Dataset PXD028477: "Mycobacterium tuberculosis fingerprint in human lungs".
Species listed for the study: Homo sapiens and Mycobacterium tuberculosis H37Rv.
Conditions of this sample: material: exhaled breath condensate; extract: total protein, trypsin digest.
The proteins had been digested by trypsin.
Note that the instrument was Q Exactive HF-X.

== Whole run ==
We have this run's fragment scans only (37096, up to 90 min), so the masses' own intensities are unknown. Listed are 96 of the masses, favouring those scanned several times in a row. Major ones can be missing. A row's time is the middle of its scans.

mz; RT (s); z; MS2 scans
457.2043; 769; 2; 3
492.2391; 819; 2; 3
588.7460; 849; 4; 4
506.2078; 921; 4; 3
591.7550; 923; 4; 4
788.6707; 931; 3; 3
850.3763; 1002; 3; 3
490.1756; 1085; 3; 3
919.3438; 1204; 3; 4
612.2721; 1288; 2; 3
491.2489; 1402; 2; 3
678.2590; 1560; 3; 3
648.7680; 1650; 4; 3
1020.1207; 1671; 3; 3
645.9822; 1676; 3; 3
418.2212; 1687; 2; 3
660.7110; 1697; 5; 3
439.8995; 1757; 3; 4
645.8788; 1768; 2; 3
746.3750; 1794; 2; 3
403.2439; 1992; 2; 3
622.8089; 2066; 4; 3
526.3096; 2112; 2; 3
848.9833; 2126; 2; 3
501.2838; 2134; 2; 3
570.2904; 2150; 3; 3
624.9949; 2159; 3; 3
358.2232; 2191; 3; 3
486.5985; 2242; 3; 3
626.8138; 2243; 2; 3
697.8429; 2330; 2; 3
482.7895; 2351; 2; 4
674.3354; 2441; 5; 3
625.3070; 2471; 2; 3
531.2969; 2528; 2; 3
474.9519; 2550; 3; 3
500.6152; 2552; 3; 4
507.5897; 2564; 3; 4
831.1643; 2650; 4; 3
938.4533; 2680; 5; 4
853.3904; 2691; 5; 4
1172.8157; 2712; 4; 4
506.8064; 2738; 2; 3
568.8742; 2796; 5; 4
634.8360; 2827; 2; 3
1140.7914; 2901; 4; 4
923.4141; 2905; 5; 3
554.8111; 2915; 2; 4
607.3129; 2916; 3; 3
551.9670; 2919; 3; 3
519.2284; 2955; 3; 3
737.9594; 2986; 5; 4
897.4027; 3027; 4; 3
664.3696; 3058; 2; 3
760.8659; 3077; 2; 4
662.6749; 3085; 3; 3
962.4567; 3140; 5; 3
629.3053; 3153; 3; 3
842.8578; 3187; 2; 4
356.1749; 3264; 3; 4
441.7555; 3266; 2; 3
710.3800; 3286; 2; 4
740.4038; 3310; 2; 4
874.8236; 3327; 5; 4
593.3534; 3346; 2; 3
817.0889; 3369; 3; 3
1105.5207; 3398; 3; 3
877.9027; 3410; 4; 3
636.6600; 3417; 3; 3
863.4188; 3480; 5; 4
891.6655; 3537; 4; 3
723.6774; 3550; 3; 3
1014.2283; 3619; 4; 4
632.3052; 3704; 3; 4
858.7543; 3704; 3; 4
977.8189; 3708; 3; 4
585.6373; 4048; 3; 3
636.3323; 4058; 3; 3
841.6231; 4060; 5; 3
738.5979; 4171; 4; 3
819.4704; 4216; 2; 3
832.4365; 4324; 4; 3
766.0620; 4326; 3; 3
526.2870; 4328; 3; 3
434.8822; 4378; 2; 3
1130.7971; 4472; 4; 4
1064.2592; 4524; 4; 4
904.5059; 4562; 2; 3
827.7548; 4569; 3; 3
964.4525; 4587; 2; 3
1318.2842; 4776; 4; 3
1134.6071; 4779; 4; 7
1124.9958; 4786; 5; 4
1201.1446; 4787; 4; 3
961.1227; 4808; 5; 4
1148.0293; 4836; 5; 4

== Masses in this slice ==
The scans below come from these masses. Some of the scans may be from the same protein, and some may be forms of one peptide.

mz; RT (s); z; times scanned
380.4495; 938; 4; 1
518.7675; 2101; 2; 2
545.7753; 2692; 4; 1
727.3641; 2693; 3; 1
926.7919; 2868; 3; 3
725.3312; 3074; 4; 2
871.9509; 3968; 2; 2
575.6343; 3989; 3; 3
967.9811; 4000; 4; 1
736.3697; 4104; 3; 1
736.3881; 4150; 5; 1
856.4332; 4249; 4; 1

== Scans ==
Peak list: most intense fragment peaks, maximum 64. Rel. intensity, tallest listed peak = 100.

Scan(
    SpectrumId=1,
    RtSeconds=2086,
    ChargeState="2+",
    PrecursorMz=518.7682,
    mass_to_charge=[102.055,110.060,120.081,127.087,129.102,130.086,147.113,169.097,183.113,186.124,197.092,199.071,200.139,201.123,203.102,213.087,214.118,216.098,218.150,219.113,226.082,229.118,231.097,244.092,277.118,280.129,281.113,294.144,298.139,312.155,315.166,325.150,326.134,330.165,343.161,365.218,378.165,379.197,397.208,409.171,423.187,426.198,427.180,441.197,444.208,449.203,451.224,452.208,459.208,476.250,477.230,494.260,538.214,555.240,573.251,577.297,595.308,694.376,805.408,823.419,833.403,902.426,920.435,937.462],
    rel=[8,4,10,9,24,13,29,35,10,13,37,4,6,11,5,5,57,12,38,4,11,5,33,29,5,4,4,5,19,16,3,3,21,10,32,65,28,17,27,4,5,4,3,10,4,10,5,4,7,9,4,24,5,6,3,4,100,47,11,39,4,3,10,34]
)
Assignments: 147.11 is y1 +K, 218.15 is y2 +A, 365.22 is y3 +F, 494.26 is y4 +E, 595.31 is y5 +T, 694.38 is y6 +V, 823.42 is y7 +E, 937.46 is y8 +N, 214.12 is b2 +VN, 343.16 is b3 +E, 129.10 is y1-H2O, 130.09 is y1-NH3, 200.14 is y2-H2O, 201.12 is y2-NH3, 476.25 is y4-H2O, 477.23 is y4-NH3, 577.30 is y5-H2O, 805.41 is y7-H2O, 920.44 is y8-NH3, 197.09 is b2-NH3, 325.15 is b3-H2O, 326.13 is b3-NH3, 186.12 is a2, 315.17 is a3, 203.10 is TE-CO internal, 213.09 is TE-H2O internal, 216.10 is NE-CO internal, 219.11 is FA internal, 226.08 is NE-H2O internal, 229.12 is EV internal, 231.10 is TE internal, 244.09 is NE internal, 277.12 is EF internal, 312.16 is EVT-H2O internal, 330.17 is EVT internal, 378.17 is TEF internal, 444.21 is NEVT internal, 449.20 is TEFA internal, 459.21 is EVTE internal, 102.06 is immonium E, 120.08 is immonium F
Leading candidate: VNEVTEFAK
Probability correct: 0.99
Other possibilities: none in contention
Protein: Albumin (ALB, P02768)

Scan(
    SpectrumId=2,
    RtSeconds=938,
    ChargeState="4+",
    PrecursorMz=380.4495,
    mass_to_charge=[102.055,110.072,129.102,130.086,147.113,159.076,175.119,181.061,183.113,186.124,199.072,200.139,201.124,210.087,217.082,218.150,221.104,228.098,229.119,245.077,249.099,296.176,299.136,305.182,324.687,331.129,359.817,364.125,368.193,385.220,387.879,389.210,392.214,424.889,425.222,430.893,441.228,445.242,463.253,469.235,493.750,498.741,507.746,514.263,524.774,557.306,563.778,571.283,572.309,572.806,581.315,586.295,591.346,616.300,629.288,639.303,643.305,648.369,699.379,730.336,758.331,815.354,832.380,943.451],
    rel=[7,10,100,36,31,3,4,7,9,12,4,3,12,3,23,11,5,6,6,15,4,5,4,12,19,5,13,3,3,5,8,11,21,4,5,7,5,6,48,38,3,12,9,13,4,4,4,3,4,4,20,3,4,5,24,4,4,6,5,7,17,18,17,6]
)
Assignments: 147.11 is y1 +K, 218.15 is y2 +A, 305.18 is y3 +S, 392.21 is y4 +S, 463.25 is y5 +A, 591.35 is y6 +K, 296.18 is y6^2+, 648.37 is y7 +G, 324.69 is y7^2+, 389.21 is y8^2+ +E, 524.77 is y10^2+ +RD, 581.32 is y11^2+ +L, 387.88 is y11^3+, 430.89 is y12^3+ +E, 469.24 is y13^3+ +D, 229.12 is b2 +LD, 129.10 is y1-H2O, 130.09 is y1-NH3, 200.14 is y2-H2O, 445.24 is y5-H2O, 572.31 is y11-H2O^2+, 572.81 is y11-NH3^2+, 201.12 is a2, 159.08 is AS internal, 186.12 is GK internal, 217.08 is DE-CO internal, 245.08 is DE internal, 385.22 is LRD internal, 514.26 is DELR internal, 102.06 is immonium E
Leading candidate: LDELRDEGKASSAK
Probability correct: 0.99
Other possibilities: none in contention
Protein: Albumin (ALB, P02768)

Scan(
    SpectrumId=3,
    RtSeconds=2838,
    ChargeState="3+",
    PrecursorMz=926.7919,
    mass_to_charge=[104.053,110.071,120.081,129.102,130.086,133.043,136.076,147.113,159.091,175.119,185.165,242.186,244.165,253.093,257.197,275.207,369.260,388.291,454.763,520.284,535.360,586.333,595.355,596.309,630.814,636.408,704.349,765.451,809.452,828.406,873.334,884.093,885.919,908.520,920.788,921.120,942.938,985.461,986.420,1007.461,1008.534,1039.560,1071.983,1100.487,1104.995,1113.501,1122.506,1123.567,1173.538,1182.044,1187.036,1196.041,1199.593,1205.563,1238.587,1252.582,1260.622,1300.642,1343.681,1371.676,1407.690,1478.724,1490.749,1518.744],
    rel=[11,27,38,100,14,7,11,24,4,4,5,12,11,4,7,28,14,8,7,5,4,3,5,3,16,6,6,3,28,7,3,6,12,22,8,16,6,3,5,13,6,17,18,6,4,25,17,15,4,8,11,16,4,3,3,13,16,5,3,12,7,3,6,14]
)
Assignments: 147.11 is y1 +K, 275.21 is y2 +K, 388.29 is y3 +L, 535.36 is y4 +F, 636.41 is y5 +T, 765.45 is y6 +E, 1008.53 is y8 +NE, 1123.57 is y9 +D, 1260.62 is y10 +H, 630.81 is y10^2+, 1407.69 is y11 +F, 704.35 is y11^2+, 1478.72 is y12 +A, 985.46 is y16^2+, 1205.56 is y20^2+, 369.26 is b3 +LVR, 595.36 is b5 +PE, 809.45 is b7 +VD, 908.52 is b8 +V, 454.76 is b8^2+, 1039.56 is b9 +M, 520.28 is b9^2+, 1199.59 is b10 +C[Carbamidomethyl], 1300.64 is b11 +T, 1371.68 is b12 +A, 1518.74 is b13 +F, 828.41 is b14^2+ +H, 885.92 is b15^2+ +D, 942.94 is b16^2+ +N, 1007.46 is b17^2+ +E, 1071.98 is b18^2+ +E, 1122.51 is b19^2+ +T, 1196.04 is b20^2+ +F, 1252.58 is b21^2+ +L, 129.10 is y1-H2O, 130.09 is y1-NH3, 257.20 is y2-H2O, 1113.50 is b19-H2O^2+, 1187.04 is b20-H2O^2+, 185.17 is a2, 1343.68 is a12, 1490.75 is a13, 920.79 is p-H2O^3+, 921.12 is p-NH3^3+, 242.19 is LK internal, 253.09 is HD internal, 104.05 is immonium M, 110.07 is immonium H, 120.08 is immonium F, 133.04 is immonium C(cam)
Leading candidate: LVRPEVDVMC[Carbamidomethyl]TAFHDNEETFLKK
Probability correct: 0.99
Other possibilities: none in contention
Protein: Albumin (ALB, P02768)

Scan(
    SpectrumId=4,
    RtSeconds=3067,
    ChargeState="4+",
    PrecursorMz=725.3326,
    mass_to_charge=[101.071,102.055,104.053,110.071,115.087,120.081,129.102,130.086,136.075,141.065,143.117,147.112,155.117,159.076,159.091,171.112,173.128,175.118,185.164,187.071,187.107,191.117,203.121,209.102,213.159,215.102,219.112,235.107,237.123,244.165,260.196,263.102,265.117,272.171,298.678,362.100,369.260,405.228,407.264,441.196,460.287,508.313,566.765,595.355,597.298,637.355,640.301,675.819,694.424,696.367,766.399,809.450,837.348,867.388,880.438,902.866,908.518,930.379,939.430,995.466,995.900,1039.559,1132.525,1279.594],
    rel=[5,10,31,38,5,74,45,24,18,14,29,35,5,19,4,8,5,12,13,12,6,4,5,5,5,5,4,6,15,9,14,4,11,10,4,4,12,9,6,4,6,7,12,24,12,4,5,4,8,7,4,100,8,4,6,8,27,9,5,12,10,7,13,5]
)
Relative to scan 3, the neutral mass is about 119.95 Da heavier. The peaks in common include that scan's b3, b5, b7, b8, b9 and y1.
Assignments: 147.11 is y1 +K, 260.20 is y2 +L, 407.26 is y3 +F, 508.31 is y4 +T, 637.36 is y5 +E, 766.40 is y6 +E, 880.44 is y7 +N, 995.47 is y8 +D, 1132.53 is y9 +H, 566.77 is y9^2+, 1279.59 is y10 +F, 640.30 is y10^2+, 675.82 is y11^2+ +A, 930.38 is y13^2+ +C[Glutathione]T, 995.90 is y14^2+ +M, 213.16 is b2 +LV, 369.26 is b3 +R, 595.36 is b5 +PE, 694.42 is b6 +V, 809.45 is b7 +D, 405.23 is b7^2+, 908.52 is b8 +V, 1039.56 is b9 +M, 129.10 is y1-H2O, 130.09 is y1-NH3, 185.16 is a2, 187.11 is VD-CO internal, 191.12 is AF-CO internal, 215.10 is VD internal, 219.11 is AF internal, 441.20 is PEVD internal, 102.06 is immonium E, 104.05 is immonium M, 110.07 is immonium H, 120.08 is immonium F
Leading candidate: LVRPEVDVMC[Glutathione]TAFHDNEETFLK
Probability correct: 0.90
Other possibilities: none in contention
Protein: Albumin (ALB, P02768)

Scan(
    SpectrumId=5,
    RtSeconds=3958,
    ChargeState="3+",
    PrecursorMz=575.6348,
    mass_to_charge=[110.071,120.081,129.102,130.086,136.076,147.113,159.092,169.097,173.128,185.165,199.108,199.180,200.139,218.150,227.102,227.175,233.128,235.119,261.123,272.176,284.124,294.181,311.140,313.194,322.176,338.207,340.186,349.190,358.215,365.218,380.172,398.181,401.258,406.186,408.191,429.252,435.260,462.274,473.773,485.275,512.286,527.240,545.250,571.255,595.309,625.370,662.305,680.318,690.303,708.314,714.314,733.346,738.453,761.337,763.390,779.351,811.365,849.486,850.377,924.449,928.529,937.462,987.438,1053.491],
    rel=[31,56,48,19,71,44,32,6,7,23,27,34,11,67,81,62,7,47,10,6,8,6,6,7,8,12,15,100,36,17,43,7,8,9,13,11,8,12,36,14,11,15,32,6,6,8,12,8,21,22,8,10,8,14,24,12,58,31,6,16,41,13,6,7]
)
Assignments: 147.11 is y1 +K, 218.15 is y2 +A, 365.22 is y3 +F, 512.29 is y4 +F, 625.37 is y5 +L, 738.45 is y6 +L, 849.49 is y7 +E[Dehydrated], 473.77 is y8^2+ +P, 235.12 is b2 +HP, 398.18 is b3 +Y, 545.25 is b4 +F, 708.31 is b5 +Y, 779.35 is b6 +A, 987.44 is b8 +PE[Dehydrated], 129.10 is y1-H2O, 130.09 is y1-NH3, 200.14 is y2-H2O, 928.53 is y8-H2O, 380.17 is b3-H2O, 527.24 is b4-H2O, 690.30 is b5-H2O, 761.34 is b6-H2O, 680.32 is a5, 169.10 is AP internal, 199.18 is LL-CO internal, 227.18 is LL internal, 233.13 is PY-CO internal, 261.12 is PY internal, 311.14 is YF internal, 322.18 is PE[Dehydrated]L internal, 338.21 is E[Dehydrated]LL internal, 408.19 is PYF internal, 435.26 is PE[Dehydrated]LL internal, 485.28 is E[Dehydrated]LLF internal, 571.26 is PYFY internal, 110.07 is immonium H, 120.08 is immonium F, 136.08 is immonium Y
Leading candidate: HPYFYAPE[Dehydrated]LLFFAK
Probability correct: 0.90
Other possibilities: none in contention
Protein: Albumin (ALB, P02768)

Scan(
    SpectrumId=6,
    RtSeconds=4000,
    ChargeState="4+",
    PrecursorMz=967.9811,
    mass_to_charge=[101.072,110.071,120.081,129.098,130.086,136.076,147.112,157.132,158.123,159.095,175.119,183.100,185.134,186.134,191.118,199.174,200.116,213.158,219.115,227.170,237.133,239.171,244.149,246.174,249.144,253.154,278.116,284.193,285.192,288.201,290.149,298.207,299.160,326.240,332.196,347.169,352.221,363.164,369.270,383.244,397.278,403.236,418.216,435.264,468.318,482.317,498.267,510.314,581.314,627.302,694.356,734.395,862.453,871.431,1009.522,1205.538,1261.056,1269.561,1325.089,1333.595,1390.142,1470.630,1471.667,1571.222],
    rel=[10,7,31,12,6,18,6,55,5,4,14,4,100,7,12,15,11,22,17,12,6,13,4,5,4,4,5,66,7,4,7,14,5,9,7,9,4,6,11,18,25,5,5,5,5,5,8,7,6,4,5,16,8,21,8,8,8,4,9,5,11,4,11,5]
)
Assignments: 147.11 is y1 +K, 694.36 is y6, 1205.54 is y18^2+, 1269.56 is y19^2+ +Q, 1333.60 is y20^2+ +Q, 1390.14 is y21^2+ +L, 1471.67 is y22^2+ +Y, 1571.22 is y24^2+ +AQ, 284.19 is b3 +ALV, 397.28 is b4 +L, 130.09 is y1-NH3, 1261.06 is y19-NH3^2+, 1325.09 is y20-NH3^2+, 157.13 is a2, 298.21 is LIA internal, 326.24 is LVL internal, 347.17 is FAQ internal, 363.16 is AQY internal, 110.07 is immonium H, 120.08 is immonium F, 136.08 is immonium Y
Leading candidate: ALVLIAFAQYLQQC[Glutathione]PFEDHVKLVNEVTEFAK
Probability correct: 0.25
Other possibilities: something unlisted (prob. 0.75)
Protein: Albumin (ALB, P02768), if the peptide is right

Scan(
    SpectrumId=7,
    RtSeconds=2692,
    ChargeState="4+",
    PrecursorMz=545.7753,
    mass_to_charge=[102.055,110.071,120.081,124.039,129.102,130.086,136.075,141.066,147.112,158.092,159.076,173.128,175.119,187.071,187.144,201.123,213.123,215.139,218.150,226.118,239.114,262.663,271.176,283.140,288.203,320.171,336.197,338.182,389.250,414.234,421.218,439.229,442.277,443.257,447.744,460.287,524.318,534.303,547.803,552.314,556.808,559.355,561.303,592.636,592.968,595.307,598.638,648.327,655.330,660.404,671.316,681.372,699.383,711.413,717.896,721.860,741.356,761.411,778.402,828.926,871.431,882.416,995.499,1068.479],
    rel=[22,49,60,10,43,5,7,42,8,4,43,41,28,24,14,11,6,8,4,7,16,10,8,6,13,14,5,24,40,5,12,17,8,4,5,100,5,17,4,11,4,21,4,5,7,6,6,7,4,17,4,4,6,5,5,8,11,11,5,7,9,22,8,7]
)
Assignments: 175.12 is y1 +R, 288.20 is y2 +L, 389.25 is y3 +T, 460.29 is y4 +A, 559.36 is y5 +V, 660.40 is y6 +T, 1068.48 is y7 +C[Glutathione], 655.33 is y9^2+ +KL, 741.36 is y11^2+ +GD, 201.12 is b2 +SL, 338.18 is b3 +H, 439.23 is b4 +T, 552.31 is b5 +L, 699.38 is b6 +F, 871.43 is b8 +GD, 556.81 is b10^2+ +KL, 158.09 is y1-NH3, 271.18 is y2-NH3, 442.28 is y4-H2O, 443.26 is y4-NH3, 320.17 is b3-H2O, 421.22 is b4-H2O, 534.30 is b5-H2O, 681.37 is b6-H2O, 547.80 is b10-H2O^2+, 173.13 is a2, 524.32 is a5, 187.14 is TL-CO internal, 215.14 is TL internal, 239.11 is HT internal, 414.23 is GDKL internal, 110.07 is immonium H, 120.08 is immonium F
Leading candidate: SLHTLFGDKLC[Glutathione]TVATLR
Probability correct: 0.90
Other possibilities: none in contention
Protein: Albumin (ALB, P02768)

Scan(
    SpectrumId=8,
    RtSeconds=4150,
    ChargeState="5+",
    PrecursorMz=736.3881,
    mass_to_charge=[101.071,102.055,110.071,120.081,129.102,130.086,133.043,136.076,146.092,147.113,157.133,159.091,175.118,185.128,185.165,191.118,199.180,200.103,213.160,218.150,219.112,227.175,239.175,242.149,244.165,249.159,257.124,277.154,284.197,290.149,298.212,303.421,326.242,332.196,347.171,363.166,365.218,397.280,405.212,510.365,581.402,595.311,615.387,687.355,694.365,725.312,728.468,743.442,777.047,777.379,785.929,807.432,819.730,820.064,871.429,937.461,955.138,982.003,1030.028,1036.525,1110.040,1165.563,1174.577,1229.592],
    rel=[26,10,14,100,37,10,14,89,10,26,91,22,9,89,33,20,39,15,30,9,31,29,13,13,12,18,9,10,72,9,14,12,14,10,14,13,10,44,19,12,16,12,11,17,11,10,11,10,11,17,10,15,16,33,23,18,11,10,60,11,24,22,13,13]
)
Assignments: 147.11 is y1 +K, 218.15 is y2 +A, 365.22 is y3 +F, 595.31 is y5 +TE, 937.46 is y8 +NEV, 1036.53 is y9 +V, 785.93 is y13^2+, 1030.03 is y17^2+, 1110.04 is y18^2+ +C[Carbamidomethyl], 185.13 is b2 +AL, 284.20 is b3 +V, 397.28 is b4 +L, 510.37 is b5 +I, 581.40 is b6 +A, 728.47 is b7 +F, 129.10 is y1-H2O, 130.09 is y1-NH3, 1165.56 is y19-NH3^2+, 1229.59 is y20-NH3^2+, 157.13 is a2, 185.17 is LV-CO internal, 191.12 is AF-CO internal, 199.18 is LI-CO internal, 200.10 is AQ internal, 213.16 is LV internal, 219.11 is AF internal, 227.18 is LI internal, 242.15 is LQ internal, 249.16 is YL-CO internal, 257.12 is QQ internal, 277.15 is YL internal, 290.15 is AFA internal, 298.21 is LIA internal, 326.24 is LVL internal, 332.20 is IAF internal, 347.17 is FAQ internal, 363.17 is AQY internal, 405.21 is QYL internal, 101.07 is immonium Q, 102.06 is immonium E, 110.07 is immonium H, 120.08 is immonium F, 133.04 is immonium C(cam), 136.08 is immonium Y
Leading candidate: ALVLIAFAQYLQQC[Carbamidomethyl]PFEDHVK[Carbamidomethyl]LVNEVTEFAK
Probability correct: 0.45
Other possibilities: ALVLIAFAQYLQQC[Carbamidomethyl]PFEDH[Carbamidomethyl]VKLVNEVTEFAK (prob. 0.25); something unlisted (prob. 0.30)
Protein: Albumin (ALB, P02768), if the peptide is right

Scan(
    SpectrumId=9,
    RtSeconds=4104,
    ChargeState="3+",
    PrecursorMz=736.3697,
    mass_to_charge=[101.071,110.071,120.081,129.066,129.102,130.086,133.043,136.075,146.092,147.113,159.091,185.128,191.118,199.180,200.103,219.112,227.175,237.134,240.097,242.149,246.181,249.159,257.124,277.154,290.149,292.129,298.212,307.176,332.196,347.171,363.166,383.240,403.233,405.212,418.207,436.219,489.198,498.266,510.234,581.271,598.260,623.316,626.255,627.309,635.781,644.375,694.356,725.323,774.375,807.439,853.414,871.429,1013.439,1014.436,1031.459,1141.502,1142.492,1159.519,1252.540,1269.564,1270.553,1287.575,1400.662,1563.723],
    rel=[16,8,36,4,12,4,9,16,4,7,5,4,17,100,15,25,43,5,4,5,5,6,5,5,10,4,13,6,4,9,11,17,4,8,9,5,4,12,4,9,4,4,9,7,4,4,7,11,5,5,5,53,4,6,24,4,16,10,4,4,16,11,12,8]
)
Assignments: 147.11 is y1 +K, 246.18 is y2 +V, 383.24 is y3 +H, 498.27 is y4 +D, 627.31 is y5 +E, 774.38 is y6 +F, 871.43 is y7 +P, 436.22 is y7^2+, 1031.46 is y8 +C[Carbamidomethyl], 1159.52 is y9 +Q, 1287.58 is y10 +Q, 1400.66 is y11 +L, 1563.72 is y12 +Y, 227.18 is b2 +LI, 298.21 is b3 +A, 644.38 is b6 +FAQ, 807.44 is b7 +Y, 129.10 is y1-H2O, 130.09 is y1-NH3, 853.41 is y7-H2O, 1014.44 is y8-NH3, 1141.50 is y9-H2O, 1142.49 is y9-NH3, 1269.56 is y10-H2O, 1270.55 is y10-NH3, 635.78 is y10-NH3^2+, 199.18 is a2, 185.13 is IA internal, 191.12 is AF-CO internal, 200.10 is AQ internal, 219.11 is AF internal, 237.13 is HV internal, 242.15 is LQ internal, 249.16 is YL-CO internal, 257.12 is QQ internal, 277.15 is YL internal, 290.15 is AFA internal, 292.13 is QY internal, 332.20 is IAF internal, 347.17 is FAQ internal, 363.17 is AQY internal, 403.23 is IAFA internal, 405.21 is QYL internal, 418.21 is AFAQ internal, 489.20 is PFED internal, 510.23 is FAQY internal, 626.26 is PFEDH internal, 725.32 is PFEDHV internal, 101.07 is immonium Q, 110.07 is immonium H, 120.08 is immonium F, 133.04 is immonium C(cam), 136.08 is immonium Y
Leading candidate: LIAFAQYLQQC[Carbamidomethyl]PFEDHVK
Probability correct: 0.99
Other possibilities: none in contention
Protein: Albumin (ALB, P02768)

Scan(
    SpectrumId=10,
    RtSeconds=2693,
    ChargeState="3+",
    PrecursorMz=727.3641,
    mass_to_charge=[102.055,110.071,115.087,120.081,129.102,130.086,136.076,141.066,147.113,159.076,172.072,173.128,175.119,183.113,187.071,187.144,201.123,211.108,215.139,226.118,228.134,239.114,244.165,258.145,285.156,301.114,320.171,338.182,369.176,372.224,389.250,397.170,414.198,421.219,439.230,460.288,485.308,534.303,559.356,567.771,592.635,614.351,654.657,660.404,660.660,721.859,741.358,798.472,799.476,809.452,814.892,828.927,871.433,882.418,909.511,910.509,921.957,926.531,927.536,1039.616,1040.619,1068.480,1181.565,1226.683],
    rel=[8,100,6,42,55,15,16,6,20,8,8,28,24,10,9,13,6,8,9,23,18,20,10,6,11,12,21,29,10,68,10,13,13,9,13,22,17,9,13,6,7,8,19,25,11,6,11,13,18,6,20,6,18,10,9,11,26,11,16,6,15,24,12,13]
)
Same neutral mass as scan 7, in a different charge state and at about the same time. Recurring here: that scan's b8, y1, y3, y4, y5, y6, y7 and y11^2+.
Assignments: 175.12 is y1 +R, 389.25 is y3 +TL, 460.29 is y4 +A, 559.36 is y5 +V, 660.40 is y6 +T, 1068.48 is y7 +C[Glutathione], 1181.57 is y8 +L, 741.36 is y11^2+ +GDK, 814.89 is y12^2+ +F, 921.96 is y14^2+ +TL, 660.66 is y15^3+ +H, 201.12 is b2 +SL, 338.18 is b3 +H, 439.23 is b4 +T, 871.43 is b8, 372.22 is y3-NH3, 183.11 is b2-H2O, 320.17 is b3-H2O, 421.22 is b4-H2O, 534.30 is b5-H2O, 173.13 is a2, 187.14 is TL-CO internal, 215.14 is TL internal, 239.11 is HT internal, 110.07 is immonium H, 120.08 is immonium F
Leading candidate: SLHTLFGDKLC[Glutathione]TVATLR
Probability correct: 0.90
Other possibilities: none in contention
Protein: Albumin (ALB, P02768)

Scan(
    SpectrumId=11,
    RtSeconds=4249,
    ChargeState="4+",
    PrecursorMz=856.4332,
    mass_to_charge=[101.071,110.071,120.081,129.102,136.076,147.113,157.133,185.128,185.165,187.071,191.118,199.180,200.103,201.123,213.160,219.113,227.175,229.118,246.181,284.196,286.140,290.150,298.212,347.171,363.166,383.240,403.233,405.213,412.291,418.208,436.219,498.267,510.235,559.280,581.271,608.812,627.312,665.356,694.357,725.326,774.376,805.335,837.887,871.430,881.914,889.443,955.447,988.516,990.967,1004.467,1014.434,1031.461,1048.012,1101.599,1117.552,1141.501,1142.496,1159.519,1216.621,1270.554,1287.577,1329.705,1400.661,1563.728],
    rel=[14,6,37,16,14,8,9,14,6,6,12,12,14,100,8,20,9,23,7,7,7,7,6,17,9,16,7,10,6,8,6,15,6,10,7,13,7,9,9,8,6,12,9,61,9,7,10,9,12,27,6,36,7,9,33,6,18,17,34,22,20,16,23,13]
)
Against scan 9, the neutral mass is about 1215.62 Da heavier. Shared peaks include scan 9's y6, y7, y7^2+, y8, y9, y10, y11 and y12.
Assignments: 147.11 is y1 +K, 246.18 is y2 +V, 383.24 is y3 +H, 498.27 is y4 +D, 627.31 is y5 +E, 774.38 is y6 +F, 871.43 is y7 +P, 436.22 is y7^2+, 1031.46 is y8 +C[Carbamidomethyl], 1159.52 is y9 +Q, 1287.58 is y10 +Q, 1400.66 is y11 +L, 1563.73 is y12 +Y, 881.91 is y14^2+ +AQ, 955.45 is y15^2+ +F, 990.97 is y16^2+ +A, 229.12 is b2 +DL, 286.14 is b3 +G, 805.34 is b7, 1004.47 is b9 +KA, 1117.55 is b10 +L, 559.28 is b10^2+, 1216.62 is b11 +V, 608.81 is b11^2+, 1329.71 is b12 +L, 665.36 is b12^2+, 129.10 is y1-H2O, 1014.43 is y8-NH3, 1141.50 is y9-H2O, 1142.50 is y9-NH3, 1270.55 is y10-NH3, 837.89 is y13-NH3^2+, 201.12 is a2, 157.13 is AL-CO internal, 185.13 is AL internal, 185.17 is LV-CO internal, 187.07 is GE internal, 191.12 is AF-CO internal, 199.18 is LI-CO internal, 200.10 is AQ internal, 213.16 is LV internal, 219.11 is AF internal, 227.18 is LI internal, 284.20 is ALV internal, 290.15 is AFA internal, 298.21 is LIA internal, 347.17 is FAQ internal, 363.17 is AQY internal, 403.23 is IAFA internal, 405.21 is QYL internal, 412.29 is KALV internal, 418.21 is AFAQ internal, 510.24 is FAQY internal, 725.33 is PFEDHV internal, 101.07 is immonium Q, 110.07 is immonium H, 120.08 is immonium F, 136.08 is immonium Y
Leading candidate: DLGEENFKALVLIAFAQYLQQC[Carbamidomethyl]PFEDHVK
Probability correct: 0.99
Other possibilities: none in contention
Protein: Albumin (ALB, P02768)

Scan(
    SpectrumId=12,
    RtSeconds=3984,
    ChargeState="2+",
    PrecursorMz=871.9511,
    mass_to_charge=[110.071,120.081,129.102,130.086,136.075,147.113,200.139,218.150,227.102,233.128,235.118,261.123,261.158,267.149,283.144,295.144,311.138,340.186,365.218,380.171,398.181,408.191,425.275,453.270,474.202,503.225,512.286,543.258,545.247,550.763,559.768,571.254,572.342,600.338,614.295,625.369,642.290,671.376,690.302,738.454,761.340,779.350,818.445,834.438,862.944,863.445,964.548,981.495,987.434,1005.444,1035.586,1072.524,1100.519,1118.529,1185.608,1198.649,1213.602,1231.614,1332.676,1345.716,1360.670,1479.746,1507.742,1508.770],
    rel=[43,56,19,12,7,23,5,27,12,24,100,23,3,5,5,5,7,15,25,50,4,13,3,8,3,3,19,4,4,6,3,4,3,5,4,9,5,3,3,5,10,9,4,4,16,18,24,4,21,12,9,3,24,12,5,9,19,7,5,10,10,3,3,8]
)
Compared with scan 5, this peptide measures about 18.01 Da heavier. Shared peaks include that scan's b4, b6, y1, y2, y3, y4, y5 and y6. Shifted by that mass: scan 5's b8 to 1005.44.
Assignments: 147.11 is y1 +K, 218.15 is y2 +A, 365.22 is y3 +F, 512.29 is y4 +F, 625.37 is y5 +L, 738.45 is y6 +L, 964.55 is y8 +PE, 1035.59 is y9 +A, 1198.65 is y10 +Y, 1345.72 is y11 +F, 1508.77 is y12 +Y, 235.12 is b2 +HP, 398.18 is b3 +Y, 545.25 is b4 +F, 779.35 is b6 +YA, 1005.44 is b8 +PE, 503.23 is b8^2+, 1118.53 is b9 +L, 559.77 is b9^2+, 1231.61 is b10 +L, 129.10 is y1-H2O, 130.09 is y1-NH3, 200.14 is y2-H2O, 380.17 is b3-H2O, 690.30 is b5-H2O, 761.34 is b6-H2O, 987.43 is b8-H2O, 1100.52 is b9-H2O, 550.76 is b9-H2O^2+, 1213.60 is b10-H2O, 1360.67 is b11-H2O, 1507.74 is b12-H2O, 862.94 is p-H2O^2+, 227.10 is PE internal, 233.13 is PY-CO internal, 261.12 is PY internal, 261.16 is LF internal, 267.15 is FF-CO internal, 283.14 is YF-CO internal, 295.14 is FF internal, 311.14 is YF internal, 340.19 is PEL internal, 408.19 is PYF internal, 453.27 is PELL internal, 474.20 is YFY internal, 571.25 is PYFY internal, 600.34 is PELLF internal, 642.29 is PYFYA internal, 110.07 is immonium H, 120.08 is immonium F, 136.08 is immonium Y, 863.45 is p-H2O^2+ isotope
Leading candidate: HPYFYAPELLFFAK
Probability correct: 0.99
Other possibilities: none in contention
Protein: Albumin (ALB, P02768)

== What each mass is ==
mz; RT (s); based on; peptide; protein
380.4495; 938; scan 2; LDELRDEGKASSAK; ALB
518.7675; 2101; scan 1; VNEVTEFAK; ALB
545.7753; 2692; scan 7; SLHTLFGDKLC[Glutathione]TVATLR; ALB
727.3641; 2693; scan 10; SLHTLFGDKLC[Glutathione]TVATLR; ALB
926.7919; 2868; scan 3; LVRPEVDVMC[Carbamidomethyl]TAFHDNEETFLKK; ALB
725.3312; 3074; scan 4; LVRPEVDVMC[Glutathione]TAFHDNEETFLK; ALB
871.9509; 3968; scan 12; HPYFYAPELLFFAK; ALB
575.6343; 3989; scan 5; HPYFYAPE[Dehydrated]LLFFAK; ALB
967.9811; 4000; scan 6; ALVLIAFAQYLQQC[Glutathione]PFEDHVKLVNEVTEFAK (only a guess); ALB, if the peptide is right
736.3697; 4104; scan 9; LIAFAQYLQQC[Carbamidomethyl]PFEDHVK; ALB
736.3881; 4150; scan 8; ALVLIAFAQYLQQC[Carbamidomethyl]PFEDHVK[Carbamidomethyl]LVNEVTEFAK (only a guess); ALB, if the peptide is right
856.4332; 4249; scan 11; DLGEENFKALVLIAFAQYLQQC[Carbamidomethyl]PFEDHVK; ALB

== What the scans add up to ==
- Scans 1, 2, 3, 4, 5, 7, 9, 10, 11 and 12: 8 peptides of Albumin (ALB, P02768). These scans cover residues 37-65, 67-75, 89-105, 139-161, 170-183 and 206-219 of its 609 residues. Scans 6 and 8 may belong here too.